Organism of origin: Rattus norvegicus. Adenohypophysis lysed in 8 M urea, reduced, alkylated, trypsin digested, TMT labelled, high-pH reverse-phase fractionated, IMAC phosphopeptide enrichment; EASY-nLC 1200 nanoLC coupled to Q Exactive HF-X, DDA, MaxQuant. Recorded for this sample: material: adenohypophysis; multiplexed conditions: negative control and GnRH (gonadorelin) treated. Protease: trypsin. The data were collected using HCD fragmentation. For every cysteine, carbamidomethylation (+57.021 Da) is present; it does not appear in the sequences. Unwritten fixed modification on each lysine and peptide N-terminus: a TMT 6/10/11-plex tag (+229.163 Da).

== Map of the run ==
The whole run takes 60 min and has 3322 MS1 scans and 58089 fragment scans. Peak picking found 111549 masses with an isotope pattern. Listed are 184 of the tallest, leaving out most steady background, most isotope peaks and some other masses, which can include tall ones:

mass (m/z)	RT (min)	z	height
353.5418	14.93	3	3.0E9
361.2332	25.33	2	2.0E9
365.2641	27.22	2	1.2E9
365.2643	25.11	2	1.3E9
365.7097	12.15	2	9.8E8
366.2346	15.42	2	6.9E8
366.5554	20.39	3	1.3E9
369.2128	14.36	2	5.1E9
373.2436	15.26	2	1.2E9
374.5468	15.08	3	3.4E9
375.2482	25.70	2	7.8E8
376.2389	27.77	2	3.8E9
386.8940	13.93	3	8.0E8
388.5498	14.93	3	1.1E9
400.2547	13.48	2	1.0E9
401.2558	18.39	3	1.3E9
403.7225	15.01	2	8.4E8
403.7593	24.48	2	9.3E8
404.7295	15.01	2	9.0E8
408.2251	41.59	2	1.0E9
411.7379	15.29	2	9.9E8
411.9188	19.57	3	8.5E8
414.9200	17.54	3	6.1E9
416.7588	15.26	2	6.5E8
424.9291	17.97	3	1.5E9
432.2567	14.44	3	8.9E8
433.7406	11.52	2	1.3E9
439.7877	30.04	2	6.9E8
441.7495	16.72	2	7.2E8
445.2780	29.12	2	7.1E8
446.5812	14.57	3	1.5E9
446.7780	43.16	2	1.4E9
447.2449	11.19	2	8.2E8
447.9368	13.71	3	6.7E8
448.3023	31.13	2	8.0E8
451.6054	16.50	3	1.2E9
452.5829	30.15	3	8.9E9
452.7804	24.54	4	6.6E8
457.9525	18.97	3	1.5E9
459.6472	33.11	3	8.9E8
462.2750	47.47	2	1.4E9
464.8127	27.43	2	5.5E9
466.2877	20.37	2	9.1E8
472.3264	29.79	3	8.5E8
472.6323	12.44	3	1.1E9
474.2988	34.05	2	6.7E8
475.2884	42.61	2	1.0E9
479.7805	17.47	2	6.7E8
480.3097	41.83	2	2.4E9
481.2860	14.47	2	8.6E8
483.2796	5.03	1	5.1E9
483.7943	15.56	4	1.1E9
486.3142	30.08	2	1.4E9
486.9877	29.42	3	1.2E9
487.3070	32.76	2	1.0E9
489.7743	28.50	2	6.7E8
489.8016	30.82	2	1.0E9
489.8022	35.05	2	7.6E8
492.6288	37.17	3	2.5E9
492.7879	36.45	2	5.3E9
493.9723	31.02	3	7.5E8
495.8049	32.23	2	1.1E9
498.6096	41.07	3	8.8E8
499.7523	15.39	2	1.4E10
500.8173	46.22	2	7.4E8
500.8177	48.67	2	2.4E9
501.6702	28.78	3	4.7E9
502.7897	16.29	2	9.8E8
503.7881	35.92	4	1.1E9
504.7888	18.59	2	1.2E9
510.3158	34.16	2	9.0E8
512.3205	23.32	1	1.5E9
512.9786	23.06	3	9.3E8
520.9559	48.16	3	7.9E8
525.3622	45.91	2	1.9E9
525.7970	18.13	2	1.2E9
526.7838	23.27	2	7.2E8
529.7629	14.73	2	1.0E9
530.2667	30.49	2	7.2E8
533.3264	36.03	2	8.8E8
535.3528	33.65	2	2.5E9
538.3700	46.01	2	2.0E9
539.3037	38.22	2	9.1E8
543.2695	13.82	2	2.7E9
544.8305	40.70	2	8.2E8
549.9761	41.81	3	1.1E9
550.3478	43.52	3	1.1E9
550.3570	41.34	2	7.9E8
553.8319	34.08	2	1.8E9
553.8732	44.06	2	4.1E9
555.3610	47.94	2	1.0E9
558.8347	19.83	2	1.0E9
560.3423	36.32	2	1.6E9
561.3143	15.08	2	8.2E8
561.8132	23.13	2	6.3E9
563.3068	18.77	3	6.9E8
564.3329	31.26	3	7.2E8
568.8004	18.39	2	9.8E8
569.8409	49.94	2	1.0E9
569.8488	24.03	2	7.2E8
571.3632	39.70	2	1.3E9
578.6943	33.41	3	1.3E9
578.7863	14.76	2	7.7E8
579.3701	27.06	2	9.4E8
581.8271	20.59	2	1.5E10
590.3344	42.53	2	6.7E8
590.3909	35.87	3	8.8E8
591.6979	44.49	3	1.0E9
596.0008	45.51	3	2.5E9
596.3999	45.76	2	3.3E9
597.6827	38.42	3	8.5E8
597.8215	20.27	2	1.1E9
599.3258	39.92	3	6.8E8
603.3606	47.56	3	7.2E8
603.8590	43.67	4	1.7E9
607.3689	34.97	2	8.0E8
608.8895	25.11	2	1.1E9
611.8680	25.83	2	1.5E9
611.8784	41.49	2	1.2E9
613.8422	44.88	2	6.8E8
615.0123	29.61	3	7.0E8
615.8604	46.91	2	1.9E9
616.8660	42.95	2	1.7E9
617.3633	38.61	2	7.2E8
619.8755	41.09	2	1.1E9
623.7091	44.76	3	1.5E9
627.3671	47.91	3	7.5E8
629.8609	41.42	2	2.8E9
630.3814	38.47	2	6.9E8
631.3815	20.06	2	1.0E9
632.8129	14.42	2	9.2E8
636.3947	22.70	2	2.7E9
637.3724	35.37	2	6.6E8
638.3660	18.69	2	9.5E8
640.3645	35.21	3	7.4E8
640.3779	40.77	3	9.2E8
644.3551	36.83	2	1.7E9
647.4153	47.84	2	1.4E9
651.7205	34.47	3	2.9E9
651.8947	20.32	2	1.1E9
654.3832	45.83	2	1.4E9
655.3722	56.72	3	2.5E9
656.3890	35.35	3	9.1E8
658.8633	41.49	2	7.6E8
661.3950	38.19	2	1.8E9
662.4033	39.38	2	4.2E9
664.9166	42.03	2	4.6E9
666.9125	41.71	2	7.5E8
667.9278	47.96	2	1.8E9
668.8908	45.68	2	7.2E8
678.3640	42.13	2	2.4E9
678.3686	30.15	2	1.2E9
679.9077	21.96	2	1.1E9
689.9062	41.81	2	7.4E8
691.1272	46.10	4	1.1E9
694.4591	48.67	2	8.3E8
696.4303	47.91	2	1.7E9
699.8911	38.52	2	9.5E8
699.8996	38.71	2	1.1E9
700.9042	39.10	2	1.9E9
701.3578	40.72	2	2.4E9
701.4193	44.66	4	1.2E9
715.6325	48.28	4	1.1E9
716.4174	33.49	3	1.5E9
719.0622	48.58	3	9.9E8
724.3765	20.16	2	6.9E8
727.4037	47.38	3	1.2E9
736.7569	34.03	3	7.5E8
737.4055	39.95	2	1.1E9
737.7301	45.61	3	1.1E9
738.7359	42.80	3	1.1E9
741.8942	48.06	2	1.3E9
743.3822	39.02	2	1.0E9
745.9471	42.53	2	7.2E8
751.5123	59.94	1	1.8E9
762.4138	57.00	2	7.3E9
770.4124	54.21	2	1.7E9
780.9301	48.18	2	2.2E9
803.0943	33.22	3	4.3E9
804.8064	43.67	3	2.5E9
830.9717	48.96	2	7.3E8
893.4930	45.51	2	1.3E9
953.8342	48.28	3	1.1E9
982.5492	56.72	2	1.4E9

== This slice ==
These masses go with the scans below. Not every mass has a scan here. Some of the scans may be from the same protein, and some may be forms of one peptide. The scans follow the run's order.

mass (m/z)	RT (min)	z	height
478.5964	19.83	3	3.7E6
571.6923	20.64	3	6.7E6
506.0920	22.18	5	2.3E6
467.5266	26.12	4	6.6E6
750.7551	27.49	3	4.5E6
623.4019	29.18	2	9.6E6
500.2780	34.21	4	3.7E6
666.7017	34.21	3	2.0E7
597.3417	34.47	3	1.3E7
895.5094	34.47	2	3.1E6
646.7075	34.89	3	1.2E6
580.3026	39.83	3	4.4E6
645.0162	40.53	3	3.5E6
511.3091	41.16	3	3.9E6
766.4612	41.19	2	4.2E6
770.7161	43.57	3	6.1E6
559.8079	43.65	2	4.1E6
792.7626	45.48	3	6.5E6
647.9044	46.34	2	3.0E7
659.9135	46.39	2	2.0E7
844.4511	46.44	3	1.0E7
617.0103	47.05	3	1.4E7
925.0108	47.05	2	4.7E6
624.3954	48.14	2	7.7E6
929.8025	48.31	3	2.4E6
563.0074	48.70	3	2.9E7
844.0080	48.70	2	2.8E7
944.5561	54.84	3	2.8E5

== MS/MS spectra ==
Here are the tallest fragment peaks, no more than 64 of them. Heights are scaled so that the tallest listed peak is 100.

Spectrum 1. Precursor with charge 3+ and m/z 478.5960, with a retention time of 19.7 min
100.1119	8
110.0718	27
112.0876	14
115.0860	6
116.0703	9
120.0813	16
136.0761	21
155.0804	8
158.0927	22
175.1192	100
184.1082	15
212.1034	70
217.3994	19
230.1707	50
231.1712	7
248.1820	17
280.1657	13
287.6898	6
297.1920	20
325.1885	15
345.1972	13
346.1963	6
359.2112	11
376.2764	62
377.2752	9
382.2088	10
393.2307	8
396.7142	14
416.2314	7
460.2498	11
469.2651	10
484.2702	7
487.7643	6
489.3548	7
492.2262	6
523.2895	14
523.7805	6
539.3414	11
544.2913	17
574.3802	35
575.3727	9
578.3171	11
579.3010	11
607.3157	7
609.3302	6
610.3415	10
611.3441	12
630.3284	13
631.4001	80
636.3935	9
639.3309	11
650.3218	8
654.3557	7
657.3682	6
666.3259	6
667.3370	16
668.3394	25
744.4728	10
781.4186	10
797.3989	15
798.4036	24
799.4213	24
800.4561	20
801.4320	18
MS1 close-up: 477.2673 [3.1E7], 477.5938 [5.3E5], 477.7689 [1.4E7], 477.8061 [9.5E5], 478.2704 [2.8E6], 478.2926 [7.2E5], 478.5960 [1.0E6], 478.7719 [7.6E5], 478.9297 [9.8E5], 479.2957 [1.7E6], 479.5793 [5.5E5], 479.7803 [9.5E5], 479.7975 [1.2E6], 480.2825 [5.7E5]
Peak labels: {"y1 +R": 175.1192, "y4 +AVD": 460.2498, "y5 +F": 607.3157, "b1 +D": 345.1972, "b7++": 487.7643, "b8++ +A": 523.2895, "b10++ +VD": 630.3284, "y1-NH3": 158.0927, "b2-NH3": 484.2702, "Imm-R-NH3": 112.0876, "Imm-F": 120.0813, "intact tag": 230.1707}
Ranked matches:
1. DRPASAFAVDR (confidence 98%)
Protein: Basement membrane-specific heparan sulfate proteoglycan core protein (Lama1, D4A409)

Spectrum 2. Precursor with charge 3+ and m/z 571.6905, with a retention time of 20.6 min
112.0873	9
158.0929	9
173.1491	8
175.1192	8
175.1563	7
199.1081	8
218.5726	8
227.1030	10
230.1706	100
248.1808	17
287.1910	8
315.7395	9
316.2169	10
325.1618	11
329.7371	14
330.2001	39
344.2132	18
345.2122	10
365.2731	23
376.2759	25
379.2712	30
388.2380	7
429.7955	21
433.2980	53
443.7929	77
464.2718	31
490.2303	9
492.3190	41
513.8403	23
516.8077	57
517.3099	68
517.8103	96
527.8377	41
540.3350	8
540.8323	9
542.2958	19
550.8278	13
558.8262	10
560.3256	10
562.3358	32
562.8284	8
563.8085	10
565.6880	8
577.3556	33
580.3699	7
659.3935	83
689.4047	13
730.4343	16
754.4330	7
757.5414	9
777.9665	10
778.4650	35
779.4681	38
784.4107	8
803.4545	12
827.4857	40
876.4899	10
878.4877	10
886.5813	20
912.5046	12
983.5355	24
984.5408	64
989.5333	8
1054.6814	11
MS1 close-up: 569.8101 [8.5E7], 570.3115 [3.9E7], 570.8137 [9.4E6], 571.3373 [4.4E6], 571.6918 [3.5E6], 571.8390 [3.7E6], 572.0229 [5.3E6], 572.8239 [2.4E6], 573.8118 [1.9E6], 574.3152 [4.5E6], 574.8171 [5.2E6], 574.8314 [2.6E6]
Peak labels: {"y1 +K": 376.2759, "y2 +G": 433.2980, "y3 +E": 562.3358, "y4 +P": 659.3935, "y4++": 330.2001, "y5 +A": 730.4343, "y6 +P": 827.4857, "b2++ +KA": 329.7371, "b3 +V": 757.5414, "b3++": 379.2712, "b4 +E": 886.5813, "b4++": 443.7929, "b5++ +P": 492.3190, "b6++ +A": 527.8377, "prec-H2O+++": 565.6880, "intact tag": 230.1706}
Ranked matches:
1. KAVEPAPEGK (confidence 99%)
Protein: Basement membrane-specific heparan sulfate proteoglycan core protein (Lama1, D4A409)

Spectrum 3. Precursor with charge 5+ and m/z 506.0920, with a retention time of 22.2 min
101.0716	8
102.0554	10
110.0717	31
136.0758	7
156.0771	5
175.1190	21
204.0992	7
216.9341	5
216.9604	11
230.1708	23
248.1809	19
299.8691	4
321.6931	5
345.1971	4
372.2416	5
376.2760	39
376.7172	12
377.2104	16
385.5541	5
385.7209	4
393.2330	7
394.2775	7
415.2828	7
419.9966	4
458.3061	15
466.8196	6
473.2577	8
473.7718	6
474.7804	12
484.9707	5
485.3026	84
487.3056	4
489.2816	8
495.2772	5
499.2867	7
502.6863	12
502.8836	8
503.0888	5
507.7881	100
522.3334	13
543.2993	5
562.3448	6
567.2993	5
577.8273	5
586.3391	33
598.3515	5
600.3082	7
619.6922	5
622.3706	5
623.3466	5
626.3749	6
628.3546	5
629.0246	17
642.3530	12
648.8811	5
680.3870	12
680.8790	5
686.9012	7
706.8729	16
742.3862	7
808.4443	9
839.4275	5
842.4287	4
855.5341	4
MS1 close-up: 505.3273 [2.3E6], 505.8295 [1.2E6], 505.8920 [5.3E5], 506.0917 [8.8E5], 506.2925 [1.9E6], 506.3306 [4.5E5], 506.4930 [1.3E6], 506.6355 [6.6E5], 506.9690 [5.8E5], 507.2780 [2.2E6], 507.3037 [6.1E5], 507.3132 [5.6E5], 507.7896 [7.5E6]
Peak labels: {"y1 +K": 376.2760, "y3++ +HE": 321.6931, "y4++ +Q": 385.7209, "y7++ +LRD": 577.8273, "y7+++": 385.5541, "y8++ +E": 642.3530, "y9++ +E": 706.8729, "y10++ +A": 742.3862, "b3++ +KLS": 394.2775, "b4++ +Q": 458.3061, "b5++ +Q": 522.3334, "b7++ +AE": 622.3706, "b8++ +E": 686.9012, "b11+++ +LRD": 586.3391, "b12+++ +Q": 629.0246, "y2-H2O": 487.3056, "y4-H2O++": 376.7172, "y4-NH3++": 377.2104, "prec-NH3^5": 502.6863, "Imm-Q": 101.0716, "Imm-E": 102.0554, "Imm-H": 110.0717, "intact tag": 230.1708, "prec-NH3^5 isotope": 502.8836, "prec-NH3^5 2nd isotope": 503.0888}
Ranked matches:
1. KLSQQAEELRDQHEK (confidence 99%)
Protein: Golgin subfamily A member 4 (Golga4, Q5U4E6)

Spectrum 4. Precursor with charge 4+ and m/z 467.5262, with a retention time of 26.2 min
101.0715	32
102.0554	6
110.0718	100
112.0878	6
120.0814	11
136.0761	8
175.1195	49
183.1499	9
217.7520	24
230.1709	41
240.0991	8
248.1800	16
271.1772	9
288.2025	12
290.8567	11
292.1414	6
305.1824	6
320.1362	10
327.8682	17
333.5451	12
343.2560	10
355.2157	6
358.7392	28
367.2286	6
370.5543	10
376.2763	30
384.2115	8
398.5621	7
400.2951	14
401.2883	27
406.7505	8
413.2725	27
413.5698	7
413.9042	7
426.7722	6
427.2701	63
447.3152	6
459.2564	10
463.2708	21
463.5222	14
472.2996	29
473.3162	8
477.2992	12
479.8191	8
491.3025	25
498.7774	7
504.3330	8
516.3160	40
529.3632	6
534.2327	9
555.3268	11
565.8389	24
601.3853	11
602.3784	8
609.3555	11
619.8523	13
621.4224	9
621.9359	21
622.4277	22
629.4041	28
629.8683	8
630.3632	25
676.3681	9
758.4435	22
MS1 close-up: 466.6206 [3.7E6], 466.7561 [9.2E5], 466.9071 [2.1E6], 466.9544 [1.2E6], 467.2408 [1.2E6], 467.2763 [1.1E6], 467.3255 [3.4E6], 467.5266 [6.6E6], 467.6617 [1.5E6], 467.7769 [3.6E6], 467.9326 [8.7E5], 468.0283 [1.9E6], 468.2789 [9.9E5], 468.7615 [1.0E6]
Peak labels: {"y1 +R": 175.1195, "y2 +L": 288.2025, "y3 +I": 401.2883, "y4 +D": 516.3160, "y5 +L": 629.4041, "y6 +E": 758.4435, "b2++ +KE": 358.7392, "b3++ +H": 427.2701, "b4++ +Q": 491.3025, "b4+++": 327.8682, "b5++ +Q": 555.3268, "b5+++": 370.5543, "b6++ +E": 619.8523, "b6+++": 413.5698, "y2-NH3": 271.1772, "y8-H2O++": 498.7774, "prec-NH3++++": 463.2708, "Imm-Q": 101.0715, "Imm-E": 102.0554, "Imm-H": 110.0718, "Imm-R-NH3": 112.0878, "intact tag": 230.1709, "b6+++ isotope": 413.9042, "prec-NH3++++ isotope": 463.5222}
Ranked matches:
1. KEHQQELDILR (confidence 99%)
Protein: Golgin subfamily A member 4 (Golga4, Q5U4E6)

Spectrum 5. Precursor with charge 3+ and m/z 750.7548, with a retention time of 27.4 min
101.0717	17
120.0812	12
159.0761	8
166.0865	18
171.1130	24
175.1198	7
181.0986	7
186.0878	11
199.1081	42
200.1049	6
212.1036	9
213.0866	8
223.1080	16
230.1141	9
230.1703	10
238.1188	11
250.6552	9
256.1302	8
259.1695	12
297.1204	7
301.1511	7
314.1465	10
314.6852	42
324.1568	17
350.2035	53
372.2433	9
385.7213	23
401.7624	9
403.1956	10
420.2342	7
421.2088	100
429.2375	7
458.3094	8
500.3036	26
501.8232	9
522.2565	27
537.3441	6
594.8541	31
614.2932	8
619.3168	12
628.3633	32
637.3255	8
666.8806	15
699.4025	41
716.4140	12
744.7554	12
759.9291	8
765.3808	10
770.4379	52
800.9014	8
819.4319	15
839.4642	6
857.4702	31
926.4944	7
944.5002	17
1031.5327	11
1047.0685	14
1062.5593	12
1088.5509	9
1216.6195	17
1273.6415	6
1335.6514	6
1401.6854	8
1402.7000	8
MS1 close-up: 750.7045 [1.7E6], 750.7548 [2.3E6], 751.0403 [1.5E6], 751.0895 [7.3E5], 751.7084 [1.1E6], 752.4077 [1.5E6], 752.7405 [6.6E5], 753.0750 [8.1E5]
Peak labels: {"y1 +R": 175.1198, "y6": 619.3168, "y8 +SL": 819.4319, "y11 +SGV": 1062.5593, "y14 +SAD": 1335.6514, "b3++ +KSQ": 401.7624, "b4++ +I": 458.3094, "b5++ +S": 501.8232, "b6++ +A": 537.3441, "b7++ +D": 594.8541, "b9++ +SG": 666.8806, "b10++ +V": 716.4140, "b11++ +S": 759.9291, "y6-H2O++": 301.1511, "prec-H2O+++": 744.7554, "Imm-Q": 101.0717, "intact tag": 230.1703}
Ranked matches:
1. KSQISADSGVSLASASQR (confidence 99%)
Protein: MAP kinase-activating death domain protein (Madd, O08873)
Probably co-isolated: AAQQAASSSGQGQQAQTPTGF (3+), giving y1 166.0865, y2 223.1080, y3 324.1568, b2 372.2433, y4 421.2088, b3 500.3036, y5 522.2565, b4 628.3633, b5 699.4025, b6 770.4379, b7 857.4702, b8 944.5002, b9 1031.5327, b10 1088.5509, b11 1216.6195, b12 1273.6415, b13 1401.6854

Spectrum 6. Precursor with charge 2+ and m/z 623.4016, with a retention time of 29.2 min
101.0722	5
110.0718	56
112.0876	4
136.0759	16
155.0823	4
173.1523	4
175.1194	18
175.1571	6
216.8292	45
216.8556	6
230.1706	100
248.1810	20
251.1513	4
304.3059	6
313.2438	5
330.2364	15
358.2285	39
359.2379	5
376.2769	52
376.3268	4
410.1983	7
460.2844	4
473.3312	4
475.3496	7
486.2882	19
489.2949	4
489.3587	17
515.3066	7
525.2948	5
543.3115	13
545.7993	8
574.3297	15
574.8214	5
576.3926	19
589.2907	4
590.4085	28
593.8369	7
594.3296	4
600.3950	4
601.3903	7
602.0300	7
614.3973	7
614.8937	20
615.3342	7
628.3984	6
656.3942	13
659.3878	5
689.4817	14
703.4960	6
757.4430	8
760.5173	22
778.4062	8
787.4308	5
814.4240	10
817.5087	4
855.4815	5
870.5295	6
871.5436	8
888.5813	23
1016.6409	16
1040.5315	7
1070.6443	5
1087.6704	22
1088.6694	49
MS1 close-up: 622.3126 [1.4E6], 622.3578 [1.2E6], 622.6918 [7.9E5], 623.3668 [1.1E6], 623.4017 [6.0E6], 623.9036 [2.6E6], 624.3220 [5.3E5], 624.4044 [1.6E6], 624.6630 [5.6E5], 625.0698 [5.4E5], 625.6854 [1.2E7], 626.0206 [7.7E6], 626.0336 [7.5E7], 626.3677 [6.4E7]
Peak labels: {"y1 +K": 376.2769, "y2 +L": 489.3587, "y3 +T": 590.4085, "y4 +I": 703.4960, "y5 +G": 760.5173, "y6 +Q": 888.5813, "b1 +Q": 358.2285, "b2 +Q": 486.2882, "b3 +G": 543.3115, "b4 +I": 656.3942, "b5 +T": 757.4430, "b6 +L": 870.5295, "y6-NH3": 871.5436, "b3-H2O": 525.2948, "a1": 330.2364, "a4": 628.3984, "prec-H2O++": 614.3973, "prec-NH3++": 614.8937, "Imm-Q": 101.0722, "intact tag": 230.1706}
Ranked matches:
1. QQGITLK (confidence 99%)
Protein: Basement membrane-specific heparan sulfate proteoglycan core protein (Lama1, D4A409)

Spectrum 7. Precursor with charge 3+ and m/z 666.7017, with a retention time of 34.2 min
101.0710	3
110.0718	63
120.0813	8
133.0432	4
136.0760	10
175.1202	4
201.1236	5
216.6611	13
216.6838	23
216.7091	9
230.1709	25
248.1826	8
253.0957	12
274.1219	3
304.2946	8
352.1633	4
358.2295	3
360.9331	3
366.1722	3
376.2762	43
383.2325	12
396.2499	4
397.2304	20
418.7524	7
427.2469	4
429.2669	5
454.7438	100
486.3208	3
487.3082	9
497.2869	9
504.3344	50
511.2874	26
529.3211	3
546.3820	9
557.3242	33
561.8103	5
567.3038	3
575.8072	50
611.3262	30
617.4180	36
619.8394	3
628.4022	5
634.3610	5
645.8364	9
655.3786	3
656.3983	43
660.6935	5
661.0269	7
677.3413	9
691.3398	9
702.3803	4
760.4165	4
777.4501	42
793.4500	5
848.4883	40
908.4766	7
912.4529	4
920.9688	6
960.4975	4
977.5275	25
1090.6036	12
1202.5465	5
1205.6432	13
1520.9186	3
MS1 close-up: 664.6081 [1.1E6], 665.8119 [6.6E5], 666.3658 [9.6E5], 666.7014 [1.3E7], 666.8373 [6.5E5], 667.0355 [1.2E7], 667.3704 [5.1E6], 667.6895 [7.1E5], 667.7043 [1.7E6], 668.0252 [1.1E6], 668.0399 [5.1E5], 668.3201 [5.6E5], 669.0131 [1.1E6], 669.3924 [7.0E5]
Peak labels: {"y1 +K": 376.2762, "y2 +Q": 504.3344, "y3 +L": 617.4180, "y4 +C": 777.4501, "y5 +A": 848.4883, "y6 +E": 977.5275, "y8 +N(+0.98)L": 1205.6432, "b1 +Q": 358.2295, "b2 +A": 429.2669, "b3 +Q": 557.3242, "b4 +V": 656.3983, "b5 +H": 793.4500, "b5++": 397.2304, "b6 +N(+0.98)": 908.4766, "b6++": 454.7438, "b7++ +L": 511.2874, "b8++ +E": 575.8072, "b9++ +A": 611.3262, "b10++ +C": 691.3398, "y2-H2O": 486.3208, "y2-NH3": 487.3082, "y4-NH3": 760.4165, "y6-NH3": 960.4975, "a4": 628.4022, "prec-H2O+++": 660.6935, "prec-NH3+++": 661.0269, "int(HN(+0.98))": 253.0957, "int(CL)": 274.1219, "int(VHN(+0.98))": 352.1633, "Imm-Q": 101.0710, "Imm-H": 110.0718, "Imm-C(cam)": 133.0432, "intact tag": 230.1709}
Ranked matches:
1. QAQVHN(+0.98)LEACLQK (confidence 99%)
Protein: Golgin subfamily A member 4 (Golga4, Q5U4E6)

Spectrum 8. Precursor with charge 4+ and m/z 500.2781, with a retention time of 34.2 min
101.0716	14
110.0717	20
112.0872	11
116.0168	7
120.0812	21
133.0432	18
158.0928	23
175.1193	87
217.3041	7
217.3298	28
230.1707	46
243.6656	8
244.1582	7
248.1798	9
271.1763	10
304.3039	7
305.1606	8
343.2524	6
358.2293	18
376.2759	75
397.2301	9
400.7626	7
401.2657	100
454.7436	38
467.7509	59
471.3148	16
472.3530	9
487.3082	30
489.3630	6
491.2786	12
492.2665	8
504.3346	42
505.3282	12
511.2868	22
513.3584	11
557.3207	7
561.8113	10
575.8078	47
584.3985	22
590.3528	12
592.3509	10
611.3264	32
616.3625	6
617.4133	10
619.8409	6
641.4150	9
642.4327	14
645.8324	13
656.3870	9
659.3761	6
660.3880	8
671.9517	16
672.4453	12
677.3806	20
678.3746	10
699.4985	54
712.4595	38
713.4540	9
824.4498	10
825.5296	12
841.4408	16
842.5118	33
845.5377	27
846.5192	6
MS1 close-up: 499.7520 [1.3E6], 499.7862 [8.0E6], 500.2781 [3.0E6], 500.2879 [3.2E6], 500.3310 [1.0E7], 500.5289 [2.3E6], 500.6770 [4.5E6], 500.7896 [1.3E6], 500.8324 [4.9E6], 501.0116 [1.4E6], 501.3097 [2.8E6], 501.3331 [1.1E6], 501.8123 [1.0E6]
Same neutral mass as scan 7, at another charge and at about the same time. Recurring here: that scan's b5++, b6++, b7++, b8++, b9++, y1, y2 and y3.
Peak labels: {"y1 +K": 376.2759, "y2 +Q": 504.3346, "y3 +L": 617.4133, "b1 +Q": 358.2293, "b3 +AQ": 557.3207, "b5++ +VH": 397.2301, "b6++ +N(+0.98)": 454.7436, "b7++ +L": 511.2868, "b8++ +E": 575.8078, "b9++ +A": 611.3264, "y2-NH3": 487.3082, "y2-NH3++": 244.1582, "Imm-Q": 101.0716, "Imm-H": 110.0717, "Imm-C(cam)": 133.0432, "intact tag": 230.1707}
Ranked matches:
1. QAQVHN(+0.98)LEACLQK (confidence 98%)
Protein: Golgin subfamily A member 4 (Golga4, Q5U4E6)

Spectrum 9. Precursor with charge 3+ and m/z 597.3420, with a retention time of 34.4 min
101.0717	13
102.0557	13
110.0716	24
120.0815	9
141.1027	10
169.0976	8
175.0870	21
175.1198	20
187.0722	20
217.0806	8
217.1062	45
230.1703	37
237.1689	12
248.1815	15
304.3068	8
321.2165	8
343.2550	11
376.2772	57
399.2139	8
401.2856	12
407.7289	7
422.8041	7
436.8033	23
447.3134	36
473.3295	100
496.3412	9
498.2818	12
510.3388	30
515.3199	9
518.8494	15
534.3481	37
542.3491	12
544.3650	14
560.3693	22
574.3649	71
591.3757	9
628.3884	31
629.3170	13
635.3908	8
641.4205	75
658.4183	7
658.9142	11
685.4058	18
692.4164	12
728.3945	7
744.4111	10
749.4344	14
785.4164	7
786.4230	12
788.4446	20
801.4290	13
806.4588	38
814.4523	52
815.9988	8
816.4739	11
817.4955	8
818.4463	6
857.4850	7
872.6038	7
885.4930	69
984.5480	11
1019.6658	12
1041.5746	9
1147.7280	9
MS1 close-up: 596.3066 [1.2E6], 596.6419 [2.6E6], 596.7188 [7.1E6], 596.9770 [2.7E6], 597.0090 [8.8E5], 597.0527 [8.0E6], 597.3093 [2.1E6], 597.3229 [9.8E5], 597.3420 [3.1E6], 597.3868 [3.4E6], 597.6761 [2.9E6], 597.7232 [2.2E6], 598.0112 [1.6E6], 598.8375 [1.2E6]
Peak labels: {"y1 +K": 376.2772, "y2 +A": 447.3134, "y3 +S": 534.3481, "y4 +T": 635.3908, "y5 +G": 692.4164, "y6 +G": 749.4344, "y7 +G": 806.4588, "b1 +L": 343.2550, "b4 +EGV": 628.3884, "b5 +G": 685.4058, "b6 +E": 814.4523, "b7 +A": 885.4930, "b8 +V": 984.5480, "b9 +G": 1041.5746, "y7-H2O": 788.4446, "Imm-E": 102.0557, "intact tag": 230.1703}
Ranked matches:
1. LEGVGEAVGGGTSAK (confidence 99%)
Protein: Golgin subfamily A member 4 (Golga4, Q5U4E6)
Probably co-isolated: KLTAFQPAPK (3+), giving y2 473.3295, y3 544.3650, y4 641.4205, b4 872.6038, b5 1019.6658, b6 1147.7280

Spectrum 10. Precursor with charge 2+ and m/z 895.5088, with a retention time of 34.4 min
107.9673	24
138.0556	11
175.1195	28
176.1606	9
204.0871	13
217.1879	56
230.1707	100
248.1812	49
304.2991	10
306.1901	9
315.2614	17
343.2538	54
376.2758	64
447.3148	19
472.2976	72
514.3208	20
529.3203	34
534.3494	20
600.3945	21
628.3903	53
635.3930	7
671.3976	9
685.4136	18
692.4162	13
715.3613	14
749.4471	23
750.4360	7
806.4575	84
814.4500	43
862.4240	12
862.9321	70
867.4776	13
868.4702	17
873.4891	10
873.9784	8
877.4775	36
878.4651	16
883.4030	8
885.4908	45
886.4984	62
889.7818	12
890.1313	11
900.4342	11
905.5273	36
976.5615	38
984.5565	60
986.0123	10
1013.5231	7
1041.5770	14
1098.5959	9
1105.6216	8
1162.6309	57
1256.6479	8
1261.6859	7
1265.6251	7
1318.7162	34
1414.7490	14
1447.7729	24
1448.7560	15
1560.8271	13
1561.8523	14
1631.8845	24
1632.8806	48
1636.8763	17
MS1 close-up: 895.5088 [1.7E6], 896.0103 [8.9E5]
The same neutral mass as scan 9, in a different charge state and at about the same time. Recurring here: scan 9's b9, y1, y2, y3, y4, y5, y6 and y7.
Peak labels: {"y1 +K": 376.2758, "y2 +A": 447.3148, "y3 +S": 534.3494, "y4 +T": 635.3930, "y5 +G": 692.4162, "y6 +G": 749.4471, "y7 +G": 806.4575, "y8 +V": 905.5273, "y9 +A": 976.5615, "y10 +E": 1105.6216, "y11 +G": 1162.6309, "y12 +V": 1261.6859, "y13 +G": 1318.7162, "y14 +E": 1447.7729, "b1 +L": 343.2538, "b2 +E": 472.2976, "b3 +G": 529.3203, "b4 +V": 628.3903, "b5 +G": 685.4136, "b6 +E": 814.4500, "b7 +A": 885.4908, "b8 +V": 984.5565, "b9 +G": 1041.5770, "b10 +G": 1098.5959, "b14": 1414.7490, "b7-H2O": 867.4776, "a1": 315.2614, "a4": 600.3945, "prec-H2O++": 886.4984, "intact tag": 230.1707}
Ranked matches:
1. LEGVGEAVGGGTSAK (confidence 99%)
Protein: Golgin subfamily A member 4 (Golga4, Q5U4E6)

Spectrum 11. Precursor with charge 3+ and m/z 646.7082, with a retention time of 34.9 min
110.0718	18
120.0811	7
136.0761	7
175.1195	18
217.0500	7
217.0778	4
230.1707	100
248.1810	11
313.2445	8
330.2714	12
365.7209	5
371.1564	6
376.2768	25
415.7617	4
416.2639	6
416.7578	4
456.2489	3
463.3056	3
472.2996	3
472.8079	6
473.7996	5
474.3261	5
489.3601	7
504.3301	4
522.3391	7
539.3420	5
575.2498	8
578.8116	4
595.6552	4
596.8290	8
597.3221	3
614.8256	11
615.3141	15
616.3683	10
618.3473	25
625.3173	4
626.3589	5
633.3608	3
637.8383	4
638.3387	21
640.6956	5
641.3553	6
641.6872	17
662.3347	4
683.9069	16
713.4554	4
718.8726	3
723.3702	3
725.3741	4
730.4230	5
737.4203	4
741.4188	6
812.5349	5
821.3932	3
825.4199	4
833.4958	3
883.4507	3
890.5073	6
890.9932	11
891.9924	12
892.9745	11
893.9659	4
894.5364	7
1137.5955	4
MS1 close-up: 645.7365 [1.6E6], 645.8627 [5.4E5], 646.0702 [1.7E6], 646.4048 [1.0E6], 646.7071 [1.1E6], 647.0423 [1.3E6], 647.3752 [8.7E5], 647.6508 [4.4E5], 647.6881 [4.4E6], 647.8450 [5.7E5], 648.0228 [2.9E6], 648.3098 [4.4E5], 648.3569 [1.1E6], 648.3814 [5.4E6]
Peak labels: {"y1 +K": 376.2768, "y2 +I": 489.3601, "b4++": 473.7996, "b6++ +MD": 596.8290, "b8++ +EQ": 725.3741, "prec-H2O+++": 640.6956, "intact tag": 230.1707}
Ranked matches:
1. MKVEMDEQIK (confidence 50%)
Protein: Golgin subfamily A member 4 (Golga4, Q5U4E6), if the peptide is right

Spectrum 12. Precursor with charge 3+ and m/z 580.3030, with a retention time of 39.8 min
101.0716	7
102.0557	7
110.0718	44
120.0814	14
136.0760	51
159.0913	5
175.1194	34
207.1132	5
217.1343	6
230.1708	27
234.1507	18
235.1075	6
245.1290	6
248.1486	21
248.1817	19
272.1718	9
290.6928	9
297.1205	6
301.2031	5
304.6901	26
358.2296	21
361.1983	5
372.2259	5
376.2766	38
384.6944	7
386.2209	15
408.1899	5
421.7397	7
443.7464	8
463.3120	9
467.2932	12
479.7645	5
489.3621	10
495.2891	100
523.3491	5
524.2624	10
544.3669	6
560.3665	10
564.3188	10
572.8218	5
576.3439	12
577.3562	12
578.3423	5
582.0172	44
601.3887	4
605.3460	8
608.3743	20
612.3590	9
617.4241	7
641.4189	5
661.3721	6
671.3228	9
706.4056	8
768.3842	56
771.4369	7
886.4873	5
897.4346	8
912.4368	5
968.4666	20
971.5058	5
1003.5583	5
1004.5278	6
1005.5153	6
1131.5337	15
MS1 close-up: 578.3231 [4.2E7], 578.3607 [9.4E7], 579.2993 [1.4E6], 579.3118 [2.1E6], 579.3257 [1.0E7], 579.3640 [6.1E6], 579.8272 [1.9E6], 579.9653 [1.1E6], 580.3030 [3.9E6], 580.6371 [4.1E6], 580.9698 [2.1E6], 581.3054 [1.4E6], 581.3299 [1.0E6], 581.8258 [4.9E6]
Peak labels: {"y1 +R": 175.1194, "y2 +W": 361.1983, "y3 +Y": 524.2624, "y4 +F": 671.3228, "y5 +P": 768.3842, "y5++": 384.6944, "y6 +E": 897.4346, "y7 +A": 968.4666, "y8 +Y": 1131.5337, "b1 +Q": 358.2296, "b2 +H": 495.2891, "b2++": 248.1486, "b3 +I": 608.3743, "b3++": 304.6901, "b4 +Y": 771.4369, "b4++": 386.2209, "b5++ +A": 421.7397, "b6 +E": 971.5058, "a2": 467.2932, "int(YA-CO)": 207.1132, "int(PF-CO)": 217.1343, "int(YA)": 235.1075, "int(PF)": 245.1290, "int(PFY)": 408.1899, "Imm-Q": 101.0716, "Imm-E": 102.0557, "Imm-H": 110.0718, "Imm-F": 120.0814, "Imm-Y": 136.0760, "Imm-W": 159.0913, "intact tag": 230.1708}
Ranked matches:
1. QHIYAEPFYWR (confidence 99%)
Protein: Basement membrane-specific heparan sulfate proteoglycan core protein (Lama1, D4A409)

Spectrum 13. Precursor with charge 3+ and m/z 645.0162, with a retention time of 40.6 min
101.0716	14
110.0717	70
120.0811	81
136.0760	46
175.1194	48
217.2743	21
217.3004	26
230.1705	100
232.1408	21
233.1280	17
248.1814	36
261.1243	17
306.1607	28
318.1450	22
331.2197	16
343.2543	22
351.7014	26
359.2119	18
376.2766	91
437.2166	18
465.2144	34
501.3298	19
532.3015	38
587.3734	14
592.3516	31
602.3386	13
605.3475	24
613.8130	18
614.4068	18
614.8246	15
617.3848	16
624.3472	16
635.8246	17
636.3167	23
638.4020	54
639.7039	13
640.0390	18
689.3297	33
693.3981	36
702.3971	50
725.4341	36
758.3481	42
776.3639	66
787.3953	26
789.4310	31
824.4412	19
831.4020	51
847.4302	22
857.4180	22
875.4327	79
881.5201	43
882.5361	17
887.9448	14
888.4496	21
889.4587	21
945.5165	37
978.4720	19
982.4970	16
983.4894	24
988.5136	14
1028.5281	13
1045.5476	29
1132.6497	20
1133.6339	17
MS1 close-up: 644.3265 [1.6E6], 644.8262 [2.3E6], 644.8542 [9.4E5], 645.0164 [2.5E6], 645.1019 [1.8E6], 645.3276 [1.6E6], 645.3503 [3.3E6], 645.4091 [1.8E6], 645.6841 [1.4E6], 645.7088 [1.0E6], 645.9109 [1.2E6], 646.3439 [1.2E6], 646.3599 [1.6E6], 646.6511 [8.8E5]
Peak labels: {"y1 +R": 175.1194, "y5": 605.3475, "y6 +P": 702.3971, "y6++": 351.7014, "y7 +S": 789.4310, "y9 +GV": 945.5165, "b1 +T": 331.2197, "b4 +DQD": 689.3297, "b5 +S": 776.3639, "b6 +V": 875.4327, "b7 +I": 988.5136, "b8 +G": 1045.5476, "y6-CH4SO": 638.4020, "y7-CH4SO": 725.4341, "y9-CH4SO": 881.5201, "b5-H2O": 758.3481, "b6-H2O": 857.4180, "b8-NH3": 1028.5281, "Imm-Q": 101.0716, "intact tag": 230.1705}
Ranked matches:
1. TDQDSVIGVSPAVM(+15.99)IR (confidence 99%)
Protein: MAP kinase-activating death domain protein (Madd, O08873)

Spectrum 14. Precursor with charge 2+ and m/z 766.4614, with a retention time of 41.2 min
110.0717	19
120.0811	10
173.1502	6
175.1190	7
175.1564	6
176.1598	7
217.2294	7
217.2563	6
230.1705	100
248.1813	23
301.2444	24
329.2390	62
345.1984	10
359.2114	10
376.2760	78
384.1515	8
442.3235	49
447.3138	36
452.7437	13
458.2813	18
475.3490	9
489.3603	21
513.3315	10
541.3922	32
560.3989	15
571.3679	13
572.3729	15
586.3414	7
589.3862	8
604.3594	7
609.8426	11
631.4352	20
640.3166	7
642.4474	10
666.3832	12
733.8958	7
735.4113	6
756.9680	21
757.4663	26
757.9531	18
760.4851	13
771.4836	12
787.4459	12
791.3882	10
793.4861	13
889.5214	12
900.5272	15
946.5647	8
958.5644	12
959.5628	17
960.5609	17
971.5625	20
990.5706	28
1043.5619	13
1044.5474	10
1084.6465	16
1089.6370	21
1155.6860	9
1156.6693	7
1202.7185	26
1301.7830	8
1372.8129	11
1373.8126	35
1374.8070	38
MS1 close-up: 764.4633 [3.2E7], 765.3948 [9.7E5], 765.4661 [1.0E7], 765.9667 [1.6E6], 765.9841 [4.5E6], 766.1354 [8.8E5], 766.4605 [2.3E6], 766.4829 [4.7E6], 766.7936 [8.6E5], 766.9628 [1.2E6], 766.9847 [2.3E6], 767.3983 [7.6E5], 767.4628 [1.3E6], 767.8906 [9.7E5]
Peak labels: {"y1 +K": 376.2760, "y2 +L": 489.3603, "b1 +D": 345.1984, "b2 +L": 458.2813, "b3 +Q": 586.3414, "b7": 1043.5619, "prec-NH3++": 757.9531, "intact tag": 230.1705}
Ranked matches:
1. DLQTQLDLK (confidence 99%)
Protein: Golgin subfamily A member 4 (Golga4, Q5U4E6)

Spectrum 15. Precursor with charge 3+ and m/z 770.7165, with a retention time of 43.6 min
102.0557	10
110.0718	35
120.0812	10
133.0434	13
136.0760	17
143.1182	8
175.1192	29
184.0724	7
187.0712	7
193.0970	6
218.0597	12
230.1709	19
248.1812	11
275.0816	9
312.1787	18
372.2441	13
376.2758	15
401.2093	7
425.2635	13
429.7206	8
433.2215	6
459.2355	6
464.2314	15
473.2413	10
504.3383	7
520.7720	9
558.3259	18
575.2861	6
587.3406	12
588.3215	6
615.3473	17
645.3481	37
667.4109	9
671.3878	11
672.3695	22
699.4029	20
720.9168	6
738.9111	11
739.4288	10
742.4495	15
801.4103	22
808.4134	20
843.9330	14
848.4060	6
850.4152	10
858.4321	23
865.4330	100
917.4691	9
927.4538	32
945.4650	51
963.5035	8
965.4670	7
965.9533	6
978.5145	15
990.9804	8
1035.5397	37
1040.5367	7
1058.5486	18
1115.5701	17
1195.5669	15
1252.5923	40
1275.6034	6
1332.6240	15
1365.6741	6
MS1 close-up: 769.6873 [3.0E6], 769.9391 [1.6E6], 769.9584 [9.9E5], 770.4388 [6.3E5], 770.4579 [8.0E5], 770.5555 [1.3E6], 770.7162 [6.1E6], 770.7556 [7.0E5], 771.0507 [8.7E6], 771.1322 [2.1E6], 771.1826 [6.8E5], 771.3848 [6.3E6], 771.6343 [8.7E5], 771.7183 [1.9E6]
Peak labels: {"y1 +R": 175.1192, "y2 +H": 312.1787, "y3 +L": 425.2635, "y4 +Y": 588.3215, "y5 +G": 645.3481, "y6 +Y": 808.4134, "y7 +G": 865.4330, "y7++": 433.2215, "y8 +I": 978.5145, "y9 +G": 1035.5397, "y10 +C": 1195.5669, "y11 +G": 1252.5923, "y12 +L": 1365.6741, "y16++": 848.4060, "b2 +AA": 372.2441, "b3 +W": 558.3259, "b4 +G": 615.3473, "b5 +G": 672.3695, "b6 +E": 801.4103, "b7 +G": 858.4321, "b8 +S": 945.4650, "b9 +L": 1058.5486, "b10 +G": 1115.5701, "b11 +C": 1275.6034, "b12 +G": 1332.6240, "b8-H2O": 927.4538, "b9-H2O": 1040.5367, "a8": 917.4691, "int(GE)": 187.0712, "int(GC)": 218.0597, "int(GCG)": 275.0816, "Imm-E": 102.0557, "Imm-H": 110.0718, "Imm-C(cam)": 133.0434, "Imm-Y": 136.0760, "intact tag": 230.1709}
Ranked matches:
1. AAWGGEGSLGCGIGYGYLHR (confidence 99%)
Protein: Golgi reassembly-stacking protein 1 (Gorasp1, O35254)

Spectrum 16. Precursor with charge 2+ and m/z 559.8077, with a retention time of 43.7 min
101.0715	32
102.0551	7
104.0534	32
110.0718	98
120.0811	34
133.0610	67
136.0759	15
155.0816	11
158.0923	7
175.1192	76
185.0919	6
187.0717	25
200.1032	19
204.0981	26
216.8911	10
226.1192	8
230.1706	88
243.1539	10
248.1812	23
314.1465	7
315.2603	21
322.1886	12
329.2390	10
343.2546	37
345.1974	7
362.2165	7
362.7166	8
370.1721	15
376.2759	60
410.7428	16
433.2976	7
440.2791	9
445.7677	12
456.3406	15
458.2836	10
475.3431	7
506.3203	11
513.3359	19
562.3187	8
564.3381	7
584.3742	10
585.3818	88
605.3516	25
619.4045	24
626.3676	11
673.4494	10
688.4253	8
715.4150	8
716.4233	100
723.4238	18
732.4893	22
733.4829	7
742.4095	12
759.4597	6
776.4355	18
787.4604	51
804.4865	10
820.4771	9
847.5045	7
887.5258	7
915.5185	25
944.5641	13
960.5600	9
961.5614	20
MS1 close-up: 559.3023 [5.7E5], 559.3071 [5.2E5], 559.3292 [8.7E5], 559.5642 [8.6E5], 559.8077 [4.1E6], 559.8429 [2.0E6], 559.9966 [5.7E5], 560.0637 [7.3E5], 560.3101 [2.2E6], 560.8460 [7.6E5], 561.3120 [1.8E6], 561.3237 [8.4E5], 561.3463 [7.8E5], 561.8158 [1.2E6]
Peak labels: {"y1 +N": 133.0610, "y2 +A": 204.0981, "b1 +I": 343.2546, "b2 +L": 456.3406, "b3 +E": 585.3818, "b4 +M": 716.4233, "b5 +A": 787.4604, "b6 +Q": 915.5185, "y2-NH3": 187.0717, "y3-H2O": 314.1465, "a1": 315.2603, "a4": 688.4253, "a5": 759.4597, "a6": 887.5258, "Imm-Q": 101.0715, "Imm-E": 102.0551, "Imm-M": 104.0534, "intact tag": 230.1706}
Ranked matches:
1. ILEMAQAN (confidence 99%)
Protein: Golgin subfamily A member 4 (Golga4, Q5U4E6)

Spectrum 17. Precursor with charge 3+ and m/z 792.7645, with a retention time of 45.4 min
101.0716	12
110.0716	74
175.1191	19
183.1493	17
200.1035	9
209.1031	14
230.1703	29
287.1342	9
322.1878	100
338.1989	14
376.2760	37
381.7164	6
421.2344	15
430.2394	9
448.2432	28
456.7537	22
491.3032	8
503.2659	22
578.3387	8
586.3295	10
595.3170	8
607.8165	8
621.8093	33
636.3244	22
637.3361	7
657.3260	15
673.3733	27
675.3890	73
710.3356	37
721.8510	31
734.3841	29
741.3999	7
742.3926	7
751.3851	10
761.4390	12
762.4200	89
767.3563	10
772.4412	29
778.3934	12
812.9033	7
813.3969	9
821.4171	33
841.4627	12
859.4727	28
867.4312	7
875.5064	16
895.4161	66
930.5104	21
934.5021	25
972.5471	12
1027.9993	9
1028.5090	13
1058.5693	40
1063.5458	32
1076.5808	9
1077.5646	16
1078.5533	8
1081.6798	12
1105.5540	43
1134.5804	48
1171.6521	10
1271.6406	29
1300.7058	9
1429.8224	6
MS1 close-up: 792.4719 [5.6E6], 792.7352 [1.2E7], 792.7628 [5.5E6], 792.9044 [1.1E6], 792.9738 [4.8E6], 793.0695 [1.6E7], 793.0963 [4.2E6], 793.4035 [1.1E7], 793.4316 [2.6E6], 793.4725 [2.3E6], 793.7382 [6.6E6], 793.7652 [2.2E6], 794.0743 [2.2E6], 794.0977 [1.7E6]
Peak labels: {"y1 +K": 376.2760, "y2 +D": 491.3032, "y3 +S": 578.3387, "y4 +P": 675.3890, "y4++": 338.1989, "y5 +S": 762.4200, "y5++": 381.7164, "y6 +I": 875.5064, "y8 +NS": 1076.5808, "b4": 673.3733, "b5 +V": 772.4412, "b6 +S": 859.4727, "b7 +A": 930.5104, "b8 +Q": 1058.5693, "b9 +L": 1171.6521, "b10 +E": 1300.7058, "b6-H2O": 841.4627, "int(SAQ)": 287.1342, "Imm-Q": 101.0716, "intact tag": 230.1703}
Ranked matches:
1. QLSDVSAQLENSISPSDK (confidence 99%)
Protein: Golgin subfamily A member 4 (Golga4, Q5U4E6)

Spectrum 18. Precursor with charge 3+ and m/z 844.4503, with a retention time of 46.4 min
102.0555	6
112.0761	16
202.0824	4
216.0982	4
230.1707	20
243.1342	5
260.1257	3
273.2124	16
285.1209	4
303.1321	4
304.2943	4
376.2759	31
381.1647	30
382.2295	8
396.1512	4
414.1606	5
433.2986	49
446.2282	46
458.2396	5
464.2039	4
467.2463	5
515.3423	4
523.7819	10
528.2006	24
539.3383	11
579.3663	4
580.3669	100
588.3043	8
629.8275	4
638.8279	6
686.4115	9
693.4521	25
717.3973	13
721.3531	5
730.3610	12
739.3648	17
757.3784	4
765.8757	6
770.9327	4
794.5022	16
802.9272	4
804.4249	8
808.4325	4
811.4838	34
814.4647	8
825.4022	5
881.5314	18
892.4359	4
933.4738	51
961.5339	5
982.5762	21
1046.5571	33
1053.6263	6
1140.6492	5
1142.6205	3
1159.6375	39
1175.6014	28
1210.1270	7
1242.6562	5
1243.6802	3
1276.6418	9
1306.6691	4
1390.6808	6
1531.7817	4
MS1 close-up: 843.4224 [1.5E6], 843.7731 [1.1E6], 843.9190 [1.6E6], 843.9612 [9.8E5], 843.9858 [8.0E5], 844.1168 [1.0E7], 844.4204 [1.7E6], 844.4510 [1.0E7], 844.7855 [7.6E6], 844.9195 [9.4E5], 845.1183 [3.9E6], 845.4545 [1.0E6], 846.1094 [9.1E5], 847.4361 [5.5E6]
Peak labels: {"y1 +K": 376.2759, "y2 +G": 433.2986, "y3 +F": 580.3669, "y4 +I": 693.4521, "y5 +T": 794.5022, "y6 +S": 881.5314, "y7 +T": 982.5762, "y8 +A": 1053.6263, "y9 +S": 1140.6492, "b3 +ATL": 515.3423, "b5 +SD": 717.3973, "b6 +S": 804.4249, "b7 +E": 933.4738, "b8 +I": 1046.5571, "b9 +E": 1175.6014, "b10 +T": 1276.6418, "b11 +N": 1390.6808, "a1": 273.2124, "int(NS)": 202.0824, "int(TN)": 216.0982, "int(EI)": 243.1342, "int(SAT)": 260.1257, "int(TNS-H2O)": 285.1209, "int(TNS)": 303.1321, "Imm-E": 102.0555, "intact tag": 230.1707}
Ranked matches:
1. ATLSDSEIETNSATSTIFGK as its M+1 isotope (confidence 99%)
Protein: MAP kinase-activating death domain protein (Madd, O08873)

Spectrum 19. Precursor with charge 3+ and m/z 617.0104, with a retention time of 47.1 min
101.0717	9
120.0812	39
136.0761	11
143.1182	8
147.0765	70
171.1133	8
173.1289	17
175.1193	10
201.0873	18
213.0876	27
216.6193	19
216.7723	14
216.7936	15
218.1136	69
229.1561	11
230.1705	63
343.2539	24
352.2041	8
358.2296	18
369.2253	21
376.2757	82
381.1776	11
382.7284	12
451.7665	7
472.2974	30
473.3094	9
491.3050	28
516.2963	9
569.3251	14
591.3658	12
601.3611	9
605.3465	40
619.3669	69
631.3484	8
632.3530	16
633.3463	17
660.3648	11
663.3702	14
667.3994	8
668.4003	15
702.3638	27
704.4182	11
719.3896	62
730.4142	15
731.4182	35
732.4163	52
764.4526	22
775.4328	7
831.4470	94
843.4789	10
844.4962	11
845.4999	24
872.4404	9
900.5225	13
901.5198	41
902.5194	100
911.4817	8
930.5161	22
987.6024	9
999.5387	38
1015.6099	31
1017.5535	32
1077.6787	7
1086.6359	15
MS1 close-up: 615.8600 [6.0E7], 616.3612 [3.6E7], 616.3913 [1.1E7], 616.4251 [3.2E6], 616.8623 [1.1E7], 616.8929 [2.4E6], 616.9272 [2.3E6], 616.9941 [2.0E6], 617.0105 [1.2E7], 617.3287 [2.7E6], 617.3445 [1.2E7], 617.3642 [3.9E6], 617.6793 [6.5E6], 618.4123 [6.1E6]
Peak labels: {"y1 +K": 376.2757, "y2 +D": 491.3050, "y3 +N": 605.3465, "y4 +N": 719.3896, "b1 +L": 343.2539, "b2 +E": 472.2974, "b3 +F": 619.3669, "b5 +PD": 831.4470, "b6 +V": 930.5161, "b7 +S": 1017.5535, "y4-NH3": 702.3638, "b3-H2O": 601.3611, "b7-H2O": 999.5387, "a3": 591.3658, "a6": 902.5194, "Imm-F": 120.0812, "intact tag": 230.1705}
Ranked matches:
1. LEFPDVSINNDK (confidence 99%)
Protein: Basement membrane-specific heparan sulfate proteoglycan core protein (Lama1, D4A409)

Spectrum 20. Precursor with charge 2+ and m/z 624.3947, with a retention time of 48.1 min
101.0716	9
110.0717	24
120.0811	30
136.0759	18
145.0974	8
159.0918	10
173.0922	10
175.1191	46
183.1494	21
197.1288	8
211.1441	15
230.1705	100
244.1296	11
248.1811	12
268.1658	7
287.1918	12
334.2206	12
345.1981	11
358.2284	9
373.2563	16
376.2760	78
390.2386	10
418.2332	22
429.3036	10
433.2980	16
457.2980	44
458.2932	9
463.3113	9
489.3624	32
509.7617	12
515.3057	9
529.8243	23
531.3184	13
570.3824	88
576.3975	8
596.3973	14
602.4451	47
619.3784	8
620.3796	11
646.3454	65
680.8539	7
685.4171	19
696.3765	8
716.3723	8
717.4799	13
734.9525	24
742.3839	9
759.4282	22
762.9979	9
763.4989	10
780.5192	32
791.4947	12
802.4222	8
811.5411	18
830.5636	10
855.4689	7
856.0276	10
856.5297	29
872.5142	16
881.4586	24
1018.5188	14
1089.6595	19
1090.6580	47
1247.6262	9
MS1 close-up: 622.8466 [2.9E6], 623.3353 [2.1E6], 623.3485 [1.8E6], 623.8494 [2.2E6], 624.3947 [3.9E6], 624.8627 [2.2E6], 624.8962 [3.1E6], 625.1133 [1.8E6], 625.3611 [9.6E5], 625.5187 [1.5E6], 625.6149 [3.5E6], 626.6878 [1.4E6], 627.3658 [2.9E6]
Peak labels: {"y1 +K": 376.2760, "y2 +L": 489.3624, "y3 +L": 602.4451, "y4 +D": 717.4799, "y5 +L": 830.5636, "b1 +G": 287.1918, "b2 +M": 418.2332, "b3 +L": 531.3184, "b4 +D": 646.3454, "b5 +L": 759.4282, "b6 +L": 872.5142, "a2": 390.2386, "intact tag": 230.1705}
Ranked matches:
1. GMLDLLK (confidence 99%)
Protein: MAP kinase-activating death domain protein (Madd, O08873)

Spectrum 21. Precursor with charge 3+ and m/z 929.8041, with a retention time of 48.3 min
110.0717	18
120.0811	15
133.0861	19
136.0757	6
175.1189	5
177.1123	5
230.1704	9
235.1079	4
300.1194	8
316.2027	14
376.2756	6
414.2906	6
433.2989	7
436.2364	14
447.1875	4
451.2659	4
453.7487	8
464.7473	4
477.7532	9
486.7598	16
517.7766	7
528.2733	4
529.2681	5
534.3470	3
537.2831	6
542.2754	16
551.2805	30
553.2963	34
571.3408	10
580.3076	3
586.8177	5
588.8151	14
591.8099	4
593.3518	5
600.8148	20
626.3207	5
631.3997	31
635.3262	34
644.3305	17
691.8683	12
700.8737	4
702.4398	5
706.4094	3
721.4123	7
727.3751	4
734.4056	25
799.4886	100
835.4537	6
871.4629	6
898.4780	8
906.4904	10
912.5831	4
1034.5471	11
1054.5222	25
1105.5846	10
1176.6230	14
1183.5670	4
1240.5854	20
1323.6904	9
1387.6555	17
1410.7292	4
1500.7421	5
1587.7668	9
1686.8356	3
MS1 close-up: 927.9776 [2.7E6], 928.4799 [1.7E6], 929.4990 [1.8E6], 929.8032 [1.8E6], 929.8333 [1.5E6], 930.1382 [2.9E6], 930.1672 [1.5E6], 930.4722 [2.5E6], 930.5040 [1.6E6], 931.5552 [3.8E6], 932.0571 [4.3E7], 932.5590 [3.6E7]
Peak labels: {"y1 +R": 175.1189, "y3 +YL": 451.2659, "y4 +E": 580.3076, "y5 +F": 727.3751, "y8 +PTE": 1054.5222, "y9 +E": 1183.5670, "y10 +G": 1240.5854, "y11 +F": 1387.6555, "y12 +L": 1500.7421, "y13 +S": 1587.7668, "y14 +V": 1686.8356, "b4": 571.3408, "b5 +Y": 734.4056, "b6 +H": 871.4629, "b6++": 436.2364, "b7++ +T": 486.7598, "b8++ +E": 551.2805, "b9++ +V": 600.8148, "b10++ +S": 644.3305, "b11++ +L": 700.8737, "b7-H2O++": 477.7532, "b8-H2O++": 542.2754, "b9-H2O++": 591.8099, "b10-H2O++": 635.3262, "b11-H2O++": 691.8683, "a5": 706.4094, "Imm-H": 110.0717, "Imm-F": 120.0811, "Imm-Y": 136.0757, "intact tag": 230.1704}
Ranked matches:
1. GGNLYHTEVSLFGEPTEFEYLR (confidence 99%)
Protein: Golgin subfamily A member 4 (Golga4, Q5U4E6)

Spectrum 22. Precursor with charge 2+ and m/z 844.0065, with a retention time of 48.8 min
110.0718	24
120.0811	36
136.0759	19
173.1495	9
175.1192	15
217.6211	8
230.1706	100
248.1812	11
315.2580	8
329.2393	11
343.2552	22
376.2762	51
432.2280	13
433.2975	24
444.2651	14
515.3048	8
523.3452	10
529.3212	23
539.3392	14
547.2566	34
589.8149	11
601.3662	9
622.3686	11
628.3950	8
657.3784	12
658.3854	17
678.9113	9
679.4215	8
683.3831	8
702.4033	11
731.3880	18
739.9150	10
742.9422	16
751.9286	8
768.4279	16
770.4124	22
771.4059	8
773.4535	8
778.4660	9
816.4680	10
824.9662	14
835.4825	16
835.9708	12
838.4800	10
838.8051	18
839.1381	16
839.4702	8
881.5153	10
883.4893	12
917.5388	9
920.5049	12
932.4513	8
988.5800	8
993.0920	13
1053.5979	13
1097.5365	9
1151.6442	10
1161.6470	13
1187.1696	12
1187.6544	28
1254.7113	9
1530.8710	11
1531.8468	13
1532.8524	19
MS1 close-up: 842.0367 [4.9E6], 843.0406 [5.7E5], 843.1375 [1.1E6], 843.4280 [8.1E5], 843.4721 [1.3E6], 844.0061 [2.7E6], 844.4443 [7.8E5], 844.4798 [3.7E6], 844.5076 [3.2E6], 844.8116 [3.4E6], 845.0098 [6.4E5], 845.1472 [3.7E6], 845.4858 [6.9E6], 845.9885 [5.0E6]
Peak labels: {"y1 +K": 376.2762, "y2 +G": 433.2975, "y10++": 622.3686, "b1 +V": 329.2393, "b2 +D": 444.2651, "b3 +A": 515.3048, "b4 +I": 628.3950, "b10": 1254.7113, "prec-NH3++": 835.4825, "intact tag": 230.1706}
Ranked matches:
1. VDAIGLEIVDGK (confidence 99%)
Protein: Basement membrane-specific heparan sulfate proteoglycan core protein (Lama1, D4A409)
Probably co-isolated: SDDALLKNYGLLSCFK (3+), giving b2 432.2280, y2 523.3452, b3 547.2566, y4 770.4124, y5 883.4893, y7 1053.5979

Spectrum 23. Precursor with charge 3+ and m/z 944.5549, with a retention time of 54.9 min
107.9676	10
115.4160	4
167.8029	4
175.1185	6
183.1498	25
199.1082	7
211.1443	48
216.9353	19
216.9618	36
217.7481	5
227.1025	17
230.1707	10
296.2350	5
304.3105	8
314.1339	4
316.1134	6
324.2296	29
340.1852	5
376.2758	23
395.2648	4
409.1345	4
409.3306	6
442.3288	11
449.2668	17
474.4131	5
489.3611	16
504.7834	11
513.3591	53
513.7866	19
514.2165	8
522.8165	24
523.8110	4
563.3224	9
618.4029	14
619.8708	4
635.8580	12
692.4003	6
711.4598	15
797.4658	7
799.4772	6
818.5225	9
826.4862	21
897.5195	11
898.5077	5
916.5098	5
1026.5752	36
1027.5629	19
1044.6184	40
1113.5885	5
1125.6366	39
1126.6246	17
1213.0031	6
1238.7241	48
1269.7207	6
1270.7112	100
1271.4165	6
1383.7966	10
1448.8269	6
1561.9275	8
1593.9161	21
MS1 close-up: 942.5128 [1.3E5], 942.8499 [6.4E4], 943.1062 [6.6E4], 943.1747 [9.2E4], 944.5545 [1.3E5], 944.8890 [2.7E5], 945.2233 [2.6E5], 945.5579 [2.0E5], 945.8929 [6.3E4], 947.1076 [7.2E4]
Peak labels: {"y1 +K": 376.2758, "y2 +L": 489.3611, "y3 +E": 618.4029, "y5 +SL": 818.5225, "y7 +PE": 1044.6184, "y7++": 522.8165, "y9 +PE": 1270.7112, "y9++": 635.8580, "y10 +L": 1383.7966, "y10++": 692.4003, "y12 +PI": 1593.9161, "y12++": 797.4658, "b2 +VI": 442.3288, "b3 +A": 513.3591, "b5 +PT": 711.4598, "b6 +N(+0.98)": 826.4862, "b7 +A": 897.5195, "b8 +E": 1026.5752, "b9 +V": 1125.6366, "b10 +L": 1238.7241, "b13 +PIL": 1561.9275, "int(LP-CO)": 183.1498, "int(PT)": 199.1082, "int(LP)": 211.1443, "int(PE)": 227.1025, "int(PTN(+0.98))": 314.1339, "int(N(+0.98)AE)": 316.1134, "int(LPI)": 324.2296, "int(LPE)": 340.1852, "int(PTN(+0.98)AE)": 514.2165, "intact tag": 230.1707}
Ranked matches:
1. VIAPTN(+0.98)AEVLPILPEPESLELK (confidence 99%)
Protein: MAP kinase-activating death domain protein (Madd, O08873)

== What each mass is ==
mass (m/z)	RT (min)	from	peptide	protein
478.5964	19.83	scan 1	DRPASAFAVDR	Lama1
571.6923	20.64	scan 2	KAVEPAPEGK	Lama1
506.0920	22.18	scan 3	KLSQQAEELRDQHEK	Golga4
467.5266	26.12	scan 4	KEHQQELDILR	Golga4
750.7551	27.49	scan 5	KSQISADSGVSLASASQR	Madd
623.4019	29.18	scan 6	QQGITLK	Lama1
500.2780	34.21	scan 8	QAQVHN(+0.98)LEACLQK	Golga4
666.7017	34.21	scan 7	QAQVHN(+0.98)LEACLQK	Golga4
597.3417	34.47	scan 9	LEGVGEAVGGGTSAK	Golga4
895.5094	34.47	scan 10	LEGVGEAVGGGTSAK	Golga4
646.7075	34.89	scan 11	MKVEMDEQIK (only a guess)	Golga4, if the peptide is right
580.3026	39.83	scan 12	QHIYAEPFYWR	Lama1
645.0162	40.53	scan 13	TDQDSVIGVSPAVM(+15.99)IR	Madd
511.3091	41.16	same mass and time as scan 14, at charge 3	DLQTQLDLK	Golga4
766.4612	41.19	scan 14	DLQTQLDLK	Golga4
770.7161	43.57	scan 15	AAWGGEGSLGCGIGYGYLHR	Gorasp1
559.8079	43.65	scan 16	ILEMAQAN	Golga4
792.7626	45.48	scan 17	QLSDVSAQLENSISPSDK	Golga4
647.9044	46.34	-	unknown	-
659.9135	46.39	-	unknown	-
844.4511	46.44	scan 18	ATLSDSEIETNSATSTIFGK as its M+1 isotope	Madd
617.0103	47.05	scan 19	LEFPDVSINNDK	Lama1
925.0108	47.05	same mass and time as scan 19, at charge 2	LEFPDVSINNDK	Lama1
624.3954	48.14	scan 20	GMLDLLK	Madd
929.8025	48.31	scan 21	GGNLYHTEVSLFGEPTEFEYLR	Golga4
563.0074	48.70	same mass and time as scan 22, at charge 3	VDAIGLEIVDGK	Lama1
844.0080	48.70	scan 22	VDAIGLEIVDGK	Lama1
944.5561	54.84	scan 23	VIAPTN(+0.98)AEVLPILPEPESLELK	Madd

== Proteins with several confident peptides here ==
- Scans 1, 2, 6, 12, 19 and 22: 6 peptides of Basement membrane-specific heparan sulfate proteoglycan core protein (Lama1, D4A409). These scans cover residues 1217-1227, 1352-1361, 1969-1975, 2196-2207, 2882-2892 and 2945-2956 of its 3083 residues.
- Scans 3, 4, 7, 8, 9, 10, 14, 16, 17 and 21: 8 peptides of Golgin subfamily A member 4 (Golga4, Q5U4E6). These scans cover residues 312-326, 822-834, 1044-1051, 1091-1105, 1416-1433, 1503-1511, 1990-2000 and 2189-2210 of its 2259 residues. Scan 11 may belong here too.
- Scans 5, 13, 18, 20 and 23: 5 peptides of MAP kinase-activating death domain protein (Madd, O08873). These scans cover residues 403-424, 989-995, 1117-1150 and 1193-1212 of its 1602 residues.